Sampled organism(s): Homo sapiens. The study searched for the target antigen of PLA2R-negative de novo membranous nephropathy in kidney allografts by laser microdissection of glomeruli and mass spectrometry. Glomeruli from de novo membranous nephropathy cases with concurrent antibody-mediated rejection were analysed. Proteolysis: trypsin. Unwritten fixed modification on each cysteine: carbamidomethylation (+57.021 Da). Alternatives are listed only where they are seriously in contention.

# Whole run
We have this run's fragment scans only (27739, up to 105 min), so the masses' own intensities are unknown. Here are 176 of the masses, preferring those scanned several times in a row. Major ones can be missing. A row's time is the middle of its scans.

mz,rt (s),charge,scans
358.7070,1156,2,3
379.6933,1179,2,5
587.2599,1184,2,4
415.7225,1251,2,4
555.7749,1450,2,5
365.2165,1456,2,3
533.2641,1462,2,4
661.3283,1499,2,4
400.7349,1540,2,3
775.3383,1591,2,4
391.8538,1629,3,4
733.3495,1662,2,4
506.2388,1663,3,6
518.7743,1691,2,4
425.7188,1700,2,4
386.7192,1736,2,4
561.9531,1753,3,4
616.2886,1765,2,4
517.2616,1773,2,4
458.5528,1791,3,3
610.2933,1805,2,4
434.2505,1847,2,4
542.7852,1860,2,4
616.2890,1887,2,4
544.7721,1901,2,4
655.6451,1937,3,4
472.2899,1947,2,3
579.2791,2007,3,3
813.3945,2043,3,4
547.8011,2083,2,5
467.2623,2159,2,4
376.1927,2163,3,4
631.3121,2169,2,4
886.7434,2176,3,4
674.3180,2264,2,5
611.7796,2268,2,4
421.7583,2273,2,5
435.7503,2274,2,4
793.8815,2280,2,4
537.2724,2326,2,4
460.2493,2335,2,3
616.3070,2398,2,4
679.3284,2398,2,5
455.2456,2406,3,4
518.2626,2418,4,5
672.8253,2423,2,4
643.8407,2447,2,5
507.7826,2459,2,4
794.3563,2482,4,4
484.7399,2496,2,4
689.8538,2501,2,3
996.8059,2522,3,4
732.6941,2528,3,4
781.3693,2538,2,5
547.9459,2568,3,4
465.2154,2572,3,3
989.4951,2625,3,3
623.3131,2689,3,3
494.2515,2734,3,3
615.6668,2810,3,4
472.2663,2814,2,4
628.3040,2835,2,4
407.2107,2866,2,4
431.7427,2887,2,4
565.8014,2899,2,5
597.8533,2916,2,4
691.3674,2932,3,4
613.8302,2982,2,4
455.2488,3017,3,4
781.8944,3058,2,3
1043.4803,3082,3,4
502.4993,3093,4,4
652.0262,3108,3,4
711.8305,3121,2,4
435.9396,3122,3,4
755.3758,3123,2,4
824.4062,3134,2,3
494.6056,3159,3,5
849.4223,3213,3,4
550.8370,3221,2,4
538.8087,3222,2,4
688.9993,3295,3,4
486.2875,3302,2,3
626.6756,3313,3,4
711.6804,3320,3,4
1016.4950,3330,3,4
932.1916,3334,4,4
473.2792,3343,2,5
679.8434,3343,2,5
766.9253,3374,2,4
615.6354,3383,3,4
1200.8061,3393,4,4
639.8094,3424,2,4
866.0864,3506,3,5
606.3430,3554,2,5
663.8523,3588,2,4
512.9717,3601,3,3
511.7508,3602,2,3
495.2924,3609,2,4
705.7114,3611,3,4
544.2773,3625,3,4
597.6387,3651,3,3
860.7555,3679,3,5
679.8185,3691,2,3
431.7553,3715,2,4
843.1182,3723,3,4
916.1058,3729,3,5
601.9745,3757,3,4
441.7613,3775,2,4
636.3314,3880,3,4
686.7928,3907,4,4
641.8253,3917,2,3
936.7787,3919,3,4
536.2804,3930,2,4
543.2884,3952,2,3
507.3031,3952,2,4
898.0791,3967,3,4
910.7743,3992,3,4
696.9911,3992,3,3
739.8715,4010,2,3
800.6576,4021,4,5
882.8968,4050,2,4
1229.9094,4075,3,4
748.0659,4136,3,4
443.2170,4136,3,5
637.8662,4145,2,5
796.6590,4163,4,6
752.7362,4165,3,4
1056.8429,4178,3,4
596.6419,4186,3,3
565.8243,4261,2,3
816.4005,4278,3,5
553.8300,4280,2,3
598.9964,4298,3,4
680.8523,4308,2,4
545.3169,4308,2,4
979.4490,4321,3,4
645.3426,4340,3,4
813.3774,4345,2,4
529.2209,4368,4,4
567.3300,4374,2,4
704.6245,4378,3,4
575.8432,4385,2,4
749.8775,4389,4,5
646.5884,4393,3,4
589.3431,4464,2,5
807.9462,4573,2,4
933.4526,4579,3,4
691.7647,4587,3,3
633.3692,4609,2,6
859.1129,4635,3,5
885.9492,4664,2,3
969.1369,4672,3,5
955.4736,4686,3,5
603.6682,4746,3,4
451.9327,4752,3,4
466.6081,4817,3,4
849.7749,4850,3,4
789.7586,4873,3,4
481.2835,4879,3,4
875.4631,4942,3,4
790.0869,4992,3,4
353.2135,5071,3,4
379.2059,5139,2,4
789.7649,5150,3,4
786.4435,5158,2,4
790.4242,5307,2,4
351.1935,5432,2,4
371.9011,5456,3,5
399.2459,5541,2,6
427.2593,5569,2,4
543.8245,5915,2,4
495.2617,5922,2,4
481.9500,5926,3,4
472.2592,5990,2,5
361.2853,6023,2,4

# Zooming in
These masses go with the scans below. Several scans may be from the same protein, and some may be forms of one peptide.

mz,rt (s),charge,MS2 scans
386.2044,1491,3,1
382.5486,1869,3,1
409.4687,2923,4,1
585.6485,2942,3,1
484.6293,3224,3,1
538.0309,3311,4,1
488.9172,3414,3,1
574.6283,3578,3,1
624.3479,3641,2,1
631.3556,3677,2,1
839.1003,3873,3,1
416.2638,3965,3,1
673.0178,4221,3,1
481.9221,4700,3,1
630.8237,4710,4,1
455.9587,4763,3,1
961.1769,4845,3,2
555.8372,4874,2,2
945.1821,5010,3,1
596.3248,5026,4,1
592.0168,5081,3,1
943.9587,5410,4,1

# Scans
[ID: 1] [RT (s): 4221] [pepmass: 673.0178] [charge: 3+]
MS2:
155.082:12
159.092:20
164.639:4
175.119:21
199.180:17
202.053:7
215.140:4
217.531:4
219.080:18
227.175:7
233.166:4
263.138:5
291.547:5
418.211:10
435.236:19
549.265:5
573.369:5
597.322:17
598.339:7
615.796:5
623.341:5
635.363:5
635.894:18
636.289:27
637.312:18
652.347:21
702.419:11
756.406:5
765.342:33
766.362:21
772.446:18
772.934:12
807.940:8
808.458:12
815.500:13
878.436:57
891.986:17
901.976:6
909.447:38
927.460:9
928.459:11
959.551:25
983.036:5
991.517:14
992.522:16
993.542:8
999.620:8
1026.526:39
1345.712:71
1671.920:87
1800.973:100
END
Putative peptide: K(me)DPELWGSVLLESNPYR
How sure: 25%
Also possible: KDPE(me)LWGSVLLESNPYR (5%)
Positional isomers that this scan does not fully resolve.
Protein: Clathrin heavy chain 1 (CLTC, Q00610), if the peptide is right
Interpreted peaks for the first candidate:
878.44  y7
1026.53  b9
909.45  b8-H2O
765.34  y6
175.12  y1
766.36  b6-NH3
159.09  W immonium
435.24  y3
597.32  b5
992.52  y8 isotope
991.52  y8
418.21  y3-NH3
927.46  b8

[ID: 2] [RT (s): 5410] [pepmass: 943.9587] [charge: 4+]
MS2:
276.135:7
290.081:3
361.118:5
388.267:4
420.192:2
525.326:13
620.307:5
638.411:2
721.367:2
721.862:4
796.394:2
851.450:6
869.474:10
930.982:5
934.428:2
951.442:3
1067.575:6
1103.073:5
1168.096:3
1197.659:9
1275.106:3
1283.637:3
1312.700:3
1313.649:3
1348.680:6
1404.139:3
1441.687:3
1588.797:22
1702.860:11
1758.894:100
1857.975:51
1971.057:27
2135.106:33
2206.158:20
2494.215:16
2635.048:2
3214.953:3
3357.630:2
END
Putative peptide: FQSSAVM(ox)ALQEACEAYLVGLFEDTNLCAIHAK(me)R
How sure: 85%
Also possible: -
Protein: Histone H3.1 (H3C1, P68431)
Interpreted peaks:
1758.89  y15
1857.98  y16
1971.06  y17
1588.80  y13
2494.22  y21
525.33  y4
869.47  y7
1197.66  y10
276.14  b2
1067.58  y18^2+
851.45  y14^2+
361.12  internal-EAC
620.31  b6
1103.07  y19^2+
388.27  y3
721.86  y12^2+ isotope
1312.70  y11
290.08  internal-CE
721.37  y12^2+
934.43  b9-NH3
638.41  y5

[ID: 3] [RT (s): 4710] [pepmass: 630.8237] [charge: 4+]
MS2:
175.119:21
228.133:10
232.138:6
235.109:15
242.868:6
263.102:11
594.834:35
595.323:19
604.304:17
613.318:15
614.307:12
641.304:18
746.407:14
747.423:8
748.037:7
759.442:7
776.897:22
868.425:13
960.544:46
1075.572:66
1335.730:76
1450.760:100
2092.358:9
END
Putative peptide: LNEHFLNTTDFLDTIK(me)SNLDR
How sure: 90%
Also possible: -
Protein: Isocitrate dehydrogenase [NADP], mitochondrial (IDH2, P48735)
Interpreted peaks:
1450.76  y12
1335.73  y11
1075.57  y9
960.54  y8
594.83  y10^2+
175.12  y1
641.30  b5
604.30  y5
235.11  internal-DF-CO
746.41  y6
868.43  b7
263.10  internal-DF
228.13  b2

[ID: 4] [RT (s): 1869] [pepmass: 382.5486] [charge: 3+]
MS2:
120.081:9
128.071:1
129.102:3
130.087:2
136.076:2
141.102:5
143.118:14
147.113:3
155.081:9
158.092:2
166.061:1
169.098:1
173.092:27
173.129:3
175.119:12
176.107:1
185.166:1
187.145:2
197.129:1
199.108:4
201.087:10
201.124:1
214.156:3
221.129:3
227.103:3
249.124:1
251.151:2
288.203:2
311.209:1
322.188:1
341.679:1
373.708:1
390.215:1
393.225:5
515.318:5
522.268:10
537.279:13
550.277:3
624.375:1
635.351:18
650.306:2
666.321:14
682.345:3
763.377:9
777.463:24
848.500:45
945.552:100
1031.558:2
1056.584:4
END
Putative peptide: AEPAK(me)IEAFR
How sure: 90%
Also possible: -
Protein: Phosphoglycerate kinase 1 (PGK1, P00558)
Interpreted peaks:
945.55  y8
848.50  y7
173.09  a2
777.46  y6
635.35  y5
175.12  y1
522.27  y4
201.09  b2
120.08  F immonium
393.23  y3
141.10  internal-PA-CO
199.11  internal-EP-CO
1056.58  y9-H2O
214.16  internal-AK(me)
227.10  internal-EP
158.09  y1-NH3
169.10  internal-PA
322.19  y2
311.21  internal-PAK(me)
624.38  b6

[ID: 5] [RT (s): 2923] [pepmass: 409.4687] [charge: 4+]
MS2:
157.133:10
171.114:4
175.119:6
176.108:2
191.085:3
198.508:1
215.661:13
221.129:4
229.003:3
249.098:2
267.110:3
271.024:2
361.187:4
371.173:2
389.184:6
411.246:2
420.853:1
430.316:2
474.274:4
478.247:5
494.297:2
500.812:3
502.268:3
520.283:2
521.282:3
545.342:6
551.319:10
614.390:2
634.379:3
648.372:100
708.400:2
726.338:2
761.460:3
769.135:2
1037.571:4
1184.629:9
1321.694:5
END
Putative peptide: ALEHFTDLYDIK(me)R
How sure: 90%
Also possible: -
Protein: Clathrin heavy chain 1 (CLTC, Q00610)
Interpreted peaks:
215.66  y3^2+
157.13  a2
1184.63  y9
175.12  y1
545.34  y4
1321.69  y10
1037.57  y8
708.40  y5
430.32  y3
411.25  y6^2+

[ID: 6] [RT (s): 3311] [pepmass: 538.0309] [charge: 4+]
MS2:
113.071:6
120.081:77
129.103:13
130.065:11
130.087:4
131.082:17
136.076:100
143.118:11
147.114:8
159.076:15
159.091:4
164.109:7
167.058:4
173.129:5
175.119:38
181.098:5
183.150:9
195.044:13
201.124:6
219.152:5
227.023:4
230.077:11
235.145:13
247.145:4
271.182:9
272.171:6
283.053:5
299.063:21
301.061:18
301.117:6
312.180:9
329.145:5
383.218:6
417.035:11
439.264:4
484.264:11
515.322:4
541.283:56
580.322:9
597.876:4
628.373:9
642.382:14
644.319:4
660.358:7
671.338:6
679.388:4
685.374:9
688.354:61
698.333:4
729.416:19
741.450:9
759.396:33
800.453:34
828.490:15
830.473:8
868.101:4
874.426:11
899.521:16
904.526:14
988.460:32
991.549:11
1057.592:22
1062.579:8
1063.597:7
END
Putative peptide: ASLSK(me2)LGDVYVNDAFGTAHR
How sure: 85%
Also possible: -
Protein: Phosphoglycerate kinase 1 (PGK1, P00558) (or a close relative)
Interpreted peaks:
136.08  Y immonium
120.08  F immonium
688.35  y6
541.28  y5
175.12  y1
800.45  b8
759.40  y7
988.46  y9
131.08  a2
899.52  b9
159.08  b2
230.08  internal-ND
874.43  y8
484.26  y4
312.18  y2
1062.58  b10
301.12  internal-NDA
671.34  y6-NH3
201.12  internal-SL
383.22  y3
181.10  y5^3+
173.13  internal-SL-CO
329.15  internal-VND
515.32  b5

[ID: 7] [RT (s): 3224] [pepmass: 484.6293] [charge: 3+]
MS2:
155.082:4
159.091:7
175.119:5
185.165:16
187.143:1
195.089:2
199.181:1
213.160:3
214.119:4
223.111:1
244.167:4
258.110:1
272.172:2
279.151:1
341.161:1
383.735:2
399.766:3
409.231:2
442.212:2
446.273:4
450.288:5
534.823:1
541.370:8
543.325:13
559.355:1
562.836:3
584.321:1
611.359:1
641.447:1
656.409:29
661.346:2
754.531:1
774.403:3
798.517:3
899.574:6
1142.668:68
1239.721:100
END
Putative peptide: LVPGWTK(me)PITIGR
How sure: 90%
Also possible: -
Protein: Isocitrate dehydrogenase [NADP], mitochondrial (IDH2, P48735)
Interpreted peaks:
1239.72  y11
1142.67  y10
656.41  y6
185.17  a2
543.33  y9^2+
159.09  W immonium
899.57  y8
450.29  y8^2+
175.12  y1
244.17  internal-TK(me)
155.08  internal-PG
446.27  y4
213.16  b2
399.77  y7^2+
798.52  y7
562.84  y10-H2O^2+
442.21  internal-PGWT
341.16  internal-PGW
611.36  y11-H2O^2+
559.36  y5
584.32  internal-PGWTK(me)

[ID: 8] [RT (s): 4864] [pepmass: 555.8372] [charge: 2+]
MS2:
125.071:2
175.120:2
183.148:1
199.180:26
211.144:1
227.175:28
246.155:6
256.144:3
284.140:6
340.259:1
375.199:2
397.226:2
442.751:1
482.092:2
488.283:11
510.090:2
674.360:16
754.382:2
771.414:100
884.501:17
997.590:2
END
Putative peptide: LLLPWLEAR
How sure: 99%
Also possible: -
Protein: Clathrin heavy chain 1 (CLTC, Q00610)
Interpreted peaks:
771.41  y6
227.18  b2
199.18  a2
884.50  y7
674.36  y5
488.28  y4
284.14  internal-PW
246.16  y2
256.14  internal-PW-CO
397.23  internal-LPW
754.38  y6-NH3
375.20  y3
175.12  y1
997.59  y8
183.15  internal-LP-CO
442.75  y7^2+
211.14  internal-LP
340.26  b3

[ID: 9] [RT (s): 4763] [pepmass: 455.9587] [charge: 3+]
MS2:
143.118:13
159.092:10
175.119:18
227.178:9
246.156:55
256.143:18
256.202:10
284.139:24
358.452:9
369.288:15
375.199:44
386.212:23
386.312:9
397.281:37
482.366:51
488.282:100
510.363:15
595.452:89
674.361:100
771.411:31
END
Relative to scan 8, this peptide measures about 255.19 Da heavier. The peaks in common include that scan's y1, y2, y3, y4, y5 and y6. Shifted by that mass: that scan's b2 to 482.37 (b4 here), b3 to 595.45 (b5 here).
Putative peptide: LK(me)LLLPWLEAR
How sure: 85%
Also possible: -
Protein: Clathrin heavy chain 1 (CLTC, Q00610)
Interpreted peaks:
488.28  y4
674.36  y5
595.45  b5
246.16  y2
482.37  b4
375.20  y3
771.41  y6
284.14  internal-PW
386.21  y6^2+
256.14  internal-PW-CO
175.12  y1
369.29  b3
256.20  b2
159.09  W immonium

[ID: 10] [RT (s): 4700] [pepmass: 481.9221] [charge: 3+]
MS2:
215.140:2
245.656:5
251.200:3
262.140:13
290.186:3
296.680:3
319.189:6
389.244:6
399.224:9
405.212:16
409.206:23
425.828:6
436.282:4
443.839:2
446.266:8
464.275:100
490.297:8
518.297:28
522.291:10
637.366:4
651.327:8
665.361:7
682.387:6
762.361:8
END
Putative peptide: FK(me)DIFQEIFDK
How sure: 85%
Also possible: -
Protein: Isocitrate dehydrogenase [NADP], mitochondrial (IDH2, P48735)
Interpreted peaks:
518.30  b4
409.21  y3
405.21  b3
262.14  y2
522.29  y4
651.33  y5
762.36  y6-NH3
665.36  b5
637.37  a5
290.19  b2

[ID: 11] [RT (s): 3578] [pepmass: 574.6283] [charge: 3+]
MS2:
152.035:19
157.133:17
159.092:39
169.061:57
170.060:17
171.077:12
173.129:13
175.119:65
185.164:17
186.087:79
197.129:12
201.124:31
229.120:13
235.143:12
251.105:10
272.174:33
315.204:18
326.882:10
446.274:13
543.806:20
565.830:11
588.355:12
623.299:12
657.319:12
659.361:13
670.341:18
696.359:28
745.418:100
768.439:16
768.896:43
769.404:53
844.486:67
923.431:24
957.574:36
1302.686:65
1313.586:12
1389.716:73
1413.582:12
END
Putative peptide: GQFSTDELVAEVEK(me)R
How sure: 70%
Also possible: GQFSTDELVAEVE(me)KR (15%)
Positional isomers that this scan does not fully resolve.
Protein: Clathrin heavy chain 1 (CLTC, Q00610) (or a close relative)
Interpreted peaks for the first candidate:
745.42  y6
186.09  b2
1389.72  y12
844.49  y7
175.12  y1
1302.69  y11
169.06  b2-NH3
769.40  y13^2+ isotope
768.90  y13^2+
957.57  y8
201.12  internal-EV-CO
543.81  y9^2+
446.27  y3
229.12  internal-EV

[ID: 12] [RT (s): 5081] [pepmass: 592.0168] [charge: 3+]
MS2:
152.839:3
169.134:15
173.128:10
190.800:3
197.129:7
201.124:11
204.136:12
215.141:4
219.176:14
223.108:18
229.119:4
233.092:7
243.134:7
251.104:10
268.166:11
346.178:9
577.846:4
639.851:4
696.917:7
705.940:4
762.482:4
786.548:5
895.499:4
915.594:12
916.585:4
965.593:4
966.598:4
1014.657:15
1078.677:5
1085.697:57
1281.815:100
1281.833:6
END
Putative peptide: YSLEPVAVELK(me2)SLLGK
How sure: 80%
Also possible: -
Protein: Phosphoglycerate kinase 1 (PGK1, P00558), if the peptide is right
Interpreted peaks:
1281.82  y12
1085.70  y10
223.11  a2
1014.66  y9
169.13  internal-PV-CO
915.59  y8
204.14  y2
268.17  internal-PVA
201.12  internal-SL
173.13  internal-SL-CO
251.10  b2
346.18  b3-H2O
197.13  internal-PV
233.09  b2-H2O
243.13  internal-LE
786.55  y7
762.48  y14^2+
215.14  internal-LE-CO
705.94  y13^2+
229.12  internal-VE

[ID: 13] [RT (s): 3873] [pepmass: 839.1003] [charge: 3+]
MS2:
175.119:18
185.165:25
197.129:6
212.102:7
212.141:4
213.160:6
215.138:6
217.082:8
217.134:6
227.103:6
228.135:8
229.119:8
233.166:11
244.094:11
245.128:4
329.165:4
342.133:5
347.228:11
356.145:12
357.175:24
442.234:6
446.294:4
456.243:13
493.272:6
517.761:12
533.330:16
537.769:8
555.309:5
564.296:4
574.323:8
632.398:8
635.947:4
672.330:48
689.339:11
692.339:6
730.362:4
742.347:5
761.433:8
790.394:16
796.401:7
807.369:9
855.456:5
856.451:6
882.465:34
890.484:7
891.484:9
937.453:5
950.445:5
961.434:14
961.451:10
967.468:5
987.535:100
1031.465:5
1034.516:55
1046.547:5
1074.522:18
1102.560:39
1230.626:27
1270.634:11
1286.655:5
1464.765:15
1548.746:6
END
Putative peptide: IDQVVQTALSETQDPEEVSVTVK
How sure: 99%
Also possible: -
Protein: Clathrin heavy chain 1 (CLTC, Q00610)
Interpreted peaks:
987.54  y9
1102.56  y10
1230.63  y11
357.18  b3
533.33  y5
456.24  b4
356.15  internal-PEE
347.23  y3
761.43  y7
229.12  b2
632.40  y6
890.48  y8
215.14  y4-NH3^2+
855.46  b8
555.31  b5
446.29  y4

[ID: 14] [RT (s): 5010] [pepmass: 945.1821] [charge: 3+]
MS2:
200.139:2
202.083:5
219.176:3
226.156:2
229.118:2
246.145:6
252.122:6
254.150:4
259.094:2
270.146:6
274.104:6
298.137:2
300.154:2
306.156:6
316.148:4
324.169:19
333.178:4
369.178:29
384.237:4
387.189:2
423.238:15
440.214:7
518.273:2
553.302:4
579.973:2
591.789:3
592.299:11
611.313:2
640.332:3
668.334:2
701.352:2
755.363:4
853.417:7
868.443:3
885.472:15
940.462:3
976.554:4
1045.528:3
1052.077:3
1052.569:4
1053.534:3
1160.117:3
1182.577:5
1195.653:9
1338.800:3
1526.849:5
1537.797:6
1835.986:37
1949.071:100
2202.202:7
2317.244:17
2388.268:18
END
Putative peptide: VSHVSTGGGASLELLEGK(me)VLPGVDALSNI
How sure: 80%
Also possible: -
Protein: Phosphoglycerate kinase 1 (PGK1, P00558), if the peptide is right
Interpreted peaks:
1949.07  b20
1835.99  b19
369.18  internal-PGVD
324.17  b3
2388.27  b25
2317.24  b24
885.47  y9
423.24  b4
853.42  b10
440.21  internal-PGVDA
2202.20  b23
306.16  b6^2+
246.15  y2
1537.80  b16
202.08  internal-SN
1182.58  b13
1052.57  b22^2+ isotope
254.15  internal-PGV
333.18  y3
553.30  internal-PGVDAL
316.15  y3-NH3
591.79  b13^2+
1052.08  b22^2+
940.46  b11
1053.53  b12
868.44  y9-NH3
387.19  internal-DALS
668.33  b7
229.12  y2-NH3
518.27  b12-H2O^2+
200.14  internal-GK(me)
611.31  b6
300.15  internal-LEG

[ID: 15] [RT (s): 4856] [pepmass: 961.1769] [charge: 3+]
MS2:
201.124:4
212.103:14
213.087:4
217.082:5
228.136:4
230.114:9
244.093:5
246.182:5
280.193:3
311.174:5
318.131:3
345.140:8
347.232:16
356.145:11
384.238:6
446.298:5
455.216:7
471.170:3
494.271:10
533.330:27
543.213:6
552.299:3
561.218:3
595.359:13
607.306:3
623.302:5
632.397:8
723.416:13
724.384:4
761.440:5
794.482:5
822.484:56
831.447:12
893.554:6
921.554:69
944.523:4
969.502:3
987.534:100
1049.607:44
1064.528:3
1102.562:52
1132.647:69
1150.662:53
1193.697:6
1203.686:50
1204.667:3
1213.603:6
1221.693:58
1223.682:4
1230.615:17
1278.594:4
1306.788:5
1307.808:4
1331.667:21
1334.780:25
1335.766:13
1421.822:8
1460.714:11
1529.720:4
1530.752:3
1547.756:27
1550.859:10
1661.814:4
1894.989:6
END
Compared with scan 13, the neutral mass is about 366.23 Da heavier. Recurring here: scan 13's y3, y4, y5, y6, y7, y9, y10 and y11. Moved by the same mass: scan 13's b2 to 595.36 (b5 here), b3 to 723.42 (b6 here), b4 to 822.48 (b7 here), b5 to 921.55 (b8 here), b8 to 1221.69 (b11 here).
Putative peptide: RPLIDQVVQTALSETQDPEEVSVTVK
How sure: 99%
Also possible: -
Protein: Clathrin heavy chain 1 (CLTC, Q00610)
Interpreted peaks:
987.53  y9
1132.65  b10-H2O
921.55  b8
1221.69  b11
822.48  b7
1150.66  b10
1102.56  y10
1203.69  b11-H2O
1049.61  b9
1547.76  y14
533.33  y5
1334.78  b12
1331.67  y12
1230.62  y11
347.23  y3
212.10  internal-QT-H2O
723.42  b6
595.36  b5
356.15  internal-PEE
1460.71  y13
494.27  y9^2+
1550.86  b14
230.11  internal-QT
345.14  internal-TQD
632.40  y6
1421.82  b13
455.22  internal-PEEV
893.55  a8
1193.70  a11
1894.99  b17
1213.60  y11-NH3
217.08  internal-SE
244.09  internal-DQ
246.18  y2
761.44  y7
446.30  y4
1306.79  a12
228.14  internal-QV
201.12  internal-LS
1529.72  y14-H2O
213.09  internal-DP
607.31  y11-NH3^2+
1204.67  b11-NH3
471.17  internal-DPEE
318.13  internal-SET

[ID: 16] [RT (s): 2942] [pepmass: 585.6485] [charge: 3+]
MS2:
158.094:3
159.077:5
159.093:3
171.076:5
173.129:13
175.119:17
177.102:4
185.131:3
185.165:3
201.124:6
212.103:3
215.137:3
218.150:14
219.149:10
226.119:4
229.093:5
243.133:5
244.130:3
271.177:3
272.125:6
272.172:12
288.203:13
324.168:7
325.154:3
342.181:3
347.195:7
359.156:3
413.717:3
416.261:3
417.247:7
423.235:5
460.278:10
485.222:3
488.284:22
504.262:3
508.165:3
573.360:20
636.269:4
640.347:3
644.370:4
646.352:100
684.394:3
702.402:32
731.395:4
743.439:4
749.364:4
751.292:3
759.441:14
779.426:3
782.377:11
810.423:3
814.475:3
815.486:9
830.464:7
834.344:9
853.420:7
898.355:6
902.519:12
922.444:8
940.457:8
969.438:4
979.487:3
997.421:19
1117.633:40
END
Putative peptide: VSHVSTGGGASLELLEGK(me)
How sure: 85%
Also possible: -
Protein: Phosphoglycerate kinase 1 (PGK1, P00558) (or a close relative)
Interpreted peaks:
702.40  y6
573.36  y5
218.15  y2
902.52  y8
782.38  b9
460.28  y4
815.49  y7
940.46  b11
922.44  b11-H2O
347.20  y3
853.42  b10
324.17  b3
201.12  y2-NH3
423.24  b4
684.39  y6-H2O

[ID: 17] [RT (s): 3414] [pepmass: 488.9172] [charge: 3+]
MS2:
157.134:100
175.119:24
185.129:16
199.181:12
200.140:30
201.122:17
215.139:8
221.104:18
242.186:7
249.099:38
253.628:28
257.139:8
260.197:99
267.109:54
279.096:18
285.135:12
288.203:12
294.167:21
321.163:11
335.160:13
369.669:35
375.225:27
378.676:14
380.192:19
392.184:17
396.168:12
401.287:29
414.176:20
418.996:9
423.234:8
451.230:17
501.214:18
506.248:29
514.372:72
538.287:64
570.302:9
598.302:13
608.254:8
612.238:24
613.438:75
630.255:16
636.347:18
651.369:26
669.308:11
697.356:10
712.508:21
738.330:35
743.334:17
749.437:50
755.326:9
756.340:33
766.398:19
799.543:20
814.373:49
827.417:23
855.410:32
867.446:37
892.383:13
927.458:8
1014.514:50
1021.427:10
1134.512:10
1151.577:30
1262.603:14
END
Relative to scan 5, the neutral mass is about 170.12 Da lighter. Shifted by that mass: scan 5's y3 to 260.20 (y2 here), y4 to 375.23 (y3 here), y5 to 538.29 (y4 here), y8 to 867.45 (y7 here), y9 to 1014.51 (y8 here).
Putative peptide: ALEHFTDLYDIK
How sure: 99%
Also possible: -
Protein: Clathrin heavy chain 1 (CLTC, Q00610)
Interpreted peaks:
157.13  a2
260.20  y2
538.29  y4
1014.51  y8
814.37  b7
867.45  y7
1151.58  y9
375.23  y3
651.37  y5
414.18  internal-EHF
766.40  y6
380.19  internal-LEH
392.18  internal-DLY
451.23  b4
185.13  b2
1262.60  y10-H2O
598.30  b5
396.17  internal-EHF-H2O
697.36  y11^2+
570.30  a5
927.46  b8
423.23  a4
242.19  y2-H2O

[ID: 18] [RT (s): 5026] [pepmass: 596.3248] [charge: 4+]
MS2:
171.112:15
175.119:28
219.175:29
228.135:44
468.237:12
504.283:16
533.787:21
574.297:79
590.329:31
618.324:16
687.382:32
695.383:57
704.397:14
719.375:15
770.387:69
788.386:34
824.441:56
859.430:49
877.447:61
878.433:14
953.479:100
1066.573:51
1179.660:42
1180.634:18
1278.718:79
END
Putative peptide: K(me)FDVNTSAVQVLIEHIGNLDR
How sure: 75%
Also possible: KFD(me)VNTSAVQVLIEHIGNLDR (10%)
Positional isomers that this scan does not fully resolve.
Protein: Clathrin heavy chain 1 (CLTC, Q00610)
Interpreted peaks for the first candidate:
953.48  y8
1278.72  y11
574.30  y5
877.45  b8
695.38  y12-NH3^2+
824.44  y7
1066.57  y9
859.43  b8-H2O
228.14  internal-VQ
1179.66  y10
687.38  y6
590.33  y10^2+
175.12  y1
533.79  y9^2+
618.32  b5
504.28  b4
719.38  b6
171.11  internal-AV
468.24  y8-H2O^2+

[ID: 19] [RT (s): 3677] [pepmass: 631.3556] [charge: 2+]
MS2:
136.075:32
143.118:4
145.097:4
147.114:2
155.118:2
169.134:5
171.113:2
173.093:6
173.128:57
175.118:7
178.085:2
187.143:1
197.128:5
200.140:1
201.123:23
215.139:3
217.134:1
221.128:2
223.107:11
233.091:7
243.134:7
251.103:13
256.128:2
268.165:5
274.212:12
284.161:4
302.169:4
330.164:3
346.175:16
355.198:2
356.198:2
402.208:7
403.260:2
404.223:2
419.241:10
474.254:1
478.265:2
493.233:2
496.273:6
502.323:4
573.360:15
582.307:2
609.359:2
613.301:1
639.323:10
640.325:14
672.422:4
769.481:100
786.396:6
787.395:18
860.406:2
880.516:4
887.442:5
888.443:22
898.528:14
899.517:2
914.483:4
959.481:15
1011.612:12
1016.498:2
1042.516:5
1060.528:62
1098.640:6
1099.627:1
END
Putative peptide: YSLEPVAVELK(me)
How sure: 85%
Also possible: -
Protein: Phosphoglycerate kinase 1 (PGK1, P00558)
Interpreted peaks:
769.48  y7
173.13  internal-SL-CO
136.08  Y immonium
201.12  internal-SL
346.18  b3-H2O
573.36  y5
898.53  y8
251.10  b2
1011.61  y9
274.21  y2
223.11  a2
233.09  b2-H2O
243.13  internal-LE
1098.64  y10
496.27  internal-PVAVE
197.13  internal-PV
268.17  internal-PVA
169.13  internal-PV-CO
672.42  y6
143.12  y1-H2O
880.52  y8-H2O
502.32  y4
215.14  internal-LE-CO
330.16  internal-SLE
609.36  internal-PVAVEL
493.23  b4
403.26  y3
171.11  internal-VA

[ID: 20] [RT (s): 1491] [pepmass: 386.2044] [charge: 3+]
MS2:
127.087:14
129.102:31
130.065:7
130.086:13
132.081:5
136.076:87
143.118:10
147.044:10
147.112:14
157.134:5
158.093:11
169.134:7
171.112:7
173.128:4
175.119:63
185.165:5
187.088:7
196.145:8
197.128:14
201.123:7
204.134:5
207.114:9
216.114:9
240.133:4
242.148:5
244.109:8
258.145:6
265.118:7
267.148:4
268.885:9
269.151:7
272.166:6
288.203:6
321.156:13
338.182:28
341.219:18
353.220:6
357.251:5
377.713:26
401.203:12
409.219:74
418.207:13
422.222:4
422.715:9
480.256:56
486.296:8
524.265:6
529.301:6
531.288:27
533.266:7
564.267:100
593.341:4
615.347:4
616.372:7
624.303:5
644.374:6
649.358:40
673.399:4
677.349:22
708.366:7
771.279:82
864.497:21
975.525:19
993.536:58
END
Putative peptide: YEK(me2)DIAAYR
How sure: 90%
Also possible: -
Protein: High mobility group protein B1 (HMGB1, P09429) (or a close relative)
Interpreted peaks:
564.27  b4
136.08  Y immonium
409.22  y3
175.12  y1
993.54  y8
480.26  y4
649.36  a5
338.18  y2
677.35  b5
864.50  y7
975.53  y8-H2O
321.16  y2-NH3
401.20  internal-EK(me2)D
158.09  y1-NH3
708.37  y6
265.12  a2
593.34  y5

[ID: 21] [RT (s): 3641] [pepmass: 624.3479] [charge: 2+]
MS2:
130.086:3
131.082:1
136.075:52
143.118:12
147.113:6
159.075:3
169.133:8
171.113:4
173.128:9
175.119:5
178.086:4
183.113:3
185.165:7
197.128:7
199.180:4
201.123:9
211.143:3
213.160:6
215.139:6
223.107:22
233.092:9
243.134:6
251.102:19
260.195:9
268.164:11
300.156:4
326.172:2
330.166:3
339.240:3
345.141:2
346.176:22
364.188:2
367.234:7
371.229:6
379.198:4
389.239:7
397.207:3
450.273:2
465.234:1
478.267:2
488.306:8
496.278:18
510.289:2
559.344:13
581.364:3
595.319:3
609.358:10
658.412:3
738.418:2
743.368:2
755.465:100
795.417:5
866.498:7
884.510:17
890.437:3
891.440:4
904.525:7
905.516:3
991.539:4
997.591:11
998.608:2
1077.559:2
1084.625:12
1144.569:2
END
Against scan 19, this peptide measures about 14.02 Da lighter. The peaks in common include that scan's b2. Moved by the same mass: that scan's y2 to 260.20, y3 to 389.24, y4 to 488.31, y5 to 559.34, y6 to 658.41.
Putative peptide: YSLEPVAVELK
How sure: 99%
Also possible: -
Protein: Phosphoglycerate kinase 1 (PGK1, P00558)
Interpreted peaks:
755.47  y7
136.08  Y immonium
346.18  b3-H2O
223.11  a2
251.10  b2
496.28  internal-PVAVE
884.51  y8
559.34  y5
1084.63  y10
143.12  internal-VA-CO
997.59  y9
268.16  internal-PVA
609.36  internal-PVAVEL
260.20  y2
233.09  b2-H2O
201.12  internal-SL
173.13  internal-SL-CO
169.13  internal-PV-CO
488.31  y4
367.23  internal-PVAV
866.50  y8-H2O
197.13  internal-PV
389.24  y3
243.13  internal-LE
147.11  y1
371.23  y3-H2O
215.14  internal-LE-CO
300.16  internal-AVE
171.11  internal-VA
130.09  y1-NH3
658.41  y6
183.11  internal-SL-H2O
330.17  internal-SLE
397.21  internal-EPVA
364.19  b3
326.17  internal-EPV

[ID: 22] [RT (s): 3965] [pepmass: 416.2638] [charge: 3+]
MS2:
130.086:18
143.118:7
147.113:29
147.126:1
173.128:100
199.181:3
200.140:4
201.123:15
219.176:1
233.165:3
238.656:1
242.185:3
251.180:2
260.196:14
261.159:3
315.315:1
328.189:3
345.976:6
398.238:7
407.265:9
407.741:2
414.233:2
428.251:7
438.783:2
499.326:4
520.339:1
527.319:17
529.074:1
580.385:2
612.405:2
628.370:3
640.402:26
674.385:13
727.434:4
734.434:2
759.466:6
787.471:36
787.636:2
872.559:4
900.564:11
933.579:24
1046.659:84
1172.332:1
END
Putative peptide: SLLGK(me)DVLFLK
How sure: 80%
Also possible: SLLGKD(me)VLFLK (10%)
Positional isomers that this scan does not fully resolve.
Protein: Phosphoglycerate kinase 1 (PGK1, P00558) (or a close relative)
Interpreted peaks for the first candidate:
173.13  a2
1046.66  y9
147.11  y1
933.58  y8
130.09  y1-NH3
201.12  b2
260.20  y2
407.27  y3
428.25  internal-LGK(me)D
200.14  internal-GK(me)
727.43  b7
628.37  b6
233.17  internal-LF-CO
261.16  internal-LF
328.19  internal-DVL
242.19  y2-H2O
414.23  internal-GK(me)DV
438.78  y7^2+

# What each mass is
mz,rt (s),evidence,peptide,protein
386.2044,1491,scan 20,YEK(me2)DIAAYR,HMGB1 (or a close relative)
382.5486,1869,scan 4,AEPAK(me)IEAFR,PGK1
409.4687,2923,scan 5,ALEHFTDLYDIK(me)R,CLTC
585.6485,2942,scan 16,VSHVSTGGGASLELLEGK(me),PGK1 (or a close relative)
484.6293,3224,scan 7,LVPGWTK(me)PITIGR,IDH2
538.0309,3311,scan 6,ASLSK(me2)LGDVYVNDAFGTAHR,PGK1 (or a close relative)
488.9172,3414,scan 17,ALEHFTDLYDIK,CLTC
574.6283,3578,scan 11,GQFSTDELVAEVEK(me)R (site uncertain),CLTC (or a close relative)
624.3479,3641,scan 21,YSLEPVAVELK,PGK1
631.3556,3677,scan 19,YSLEPVAVELK(me),PGK1
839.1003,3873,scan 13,IDQVVQTALSETQDPEEVSVTVK,CLTC
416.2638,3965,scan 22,SLLGK(me)DVLFLK (site uncertain),PGK1 (or a close relative)
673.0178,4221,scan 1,K(me)DPELWGSVLLESNPYR (only a guess),"CLTC, if the peptide is right"
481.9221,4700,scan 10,FK(me)DIFQEIFDK,IDH2
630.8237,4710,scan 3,LNEHFLNTTDFLDTIK(me)SNLDR,IDH2
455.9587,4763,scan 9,LK(me)LLLPWLEAR,CLTC
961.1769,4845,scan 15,RPLIDQVVQTALSETQDPEEVSVTVK,CLTC
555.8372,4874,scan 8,LLLPWLEAR,CLTC
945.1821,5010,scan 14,VSHVSTGGGASLELLEGK(me)VLPGVDALSNI (uncertain),"PGK1, if the peptide is right"
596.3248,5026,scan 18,K(me)FDVNTSAVQVLIEHIGNLDR (site uncertain),CLTC
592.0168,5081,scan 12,YSLEPVAVELK(me2)SLLGK (uncertain),"PGK1, if the peptide is right"
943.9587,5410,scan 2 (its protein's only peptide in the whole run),FQSSAVM(ox)ALQEACEAYLVGLFEDTNLCAIHAK(me)R,H3C1 (rests on one peptide)

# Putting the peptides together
- Scans 3, 7 and 10: 3 peptides of Isocitrate dehydrogenase [NADP], mitochondrial (IDH2, P48735). These scans cover residues 160-172, 262-272 and 427-447 of its 452 residues.
- Scans 4, 6, 16, 19, 21 and 22: 5 peptides of Phosphoglycerate kinase 1 (PGK1, P00558). These scans cover residues 76-97, 142-171 and 389-406 of its 417 residues. 3 of the peptides could also come from a close relative. Scans 12 and 14 may belong here too.
- Scans 5, 8, 9, 11, 13, 15, 17 and 18: 8 peptides of Clathrin heavy chain 1 (CLTC, Q00610). These scans cover residues 626-638, 838-852, 855-865, 968-993 and 1074-1094 of its 1675 residues. 1 of the peptides could also come from a close relative. Scan 1 may belong here too.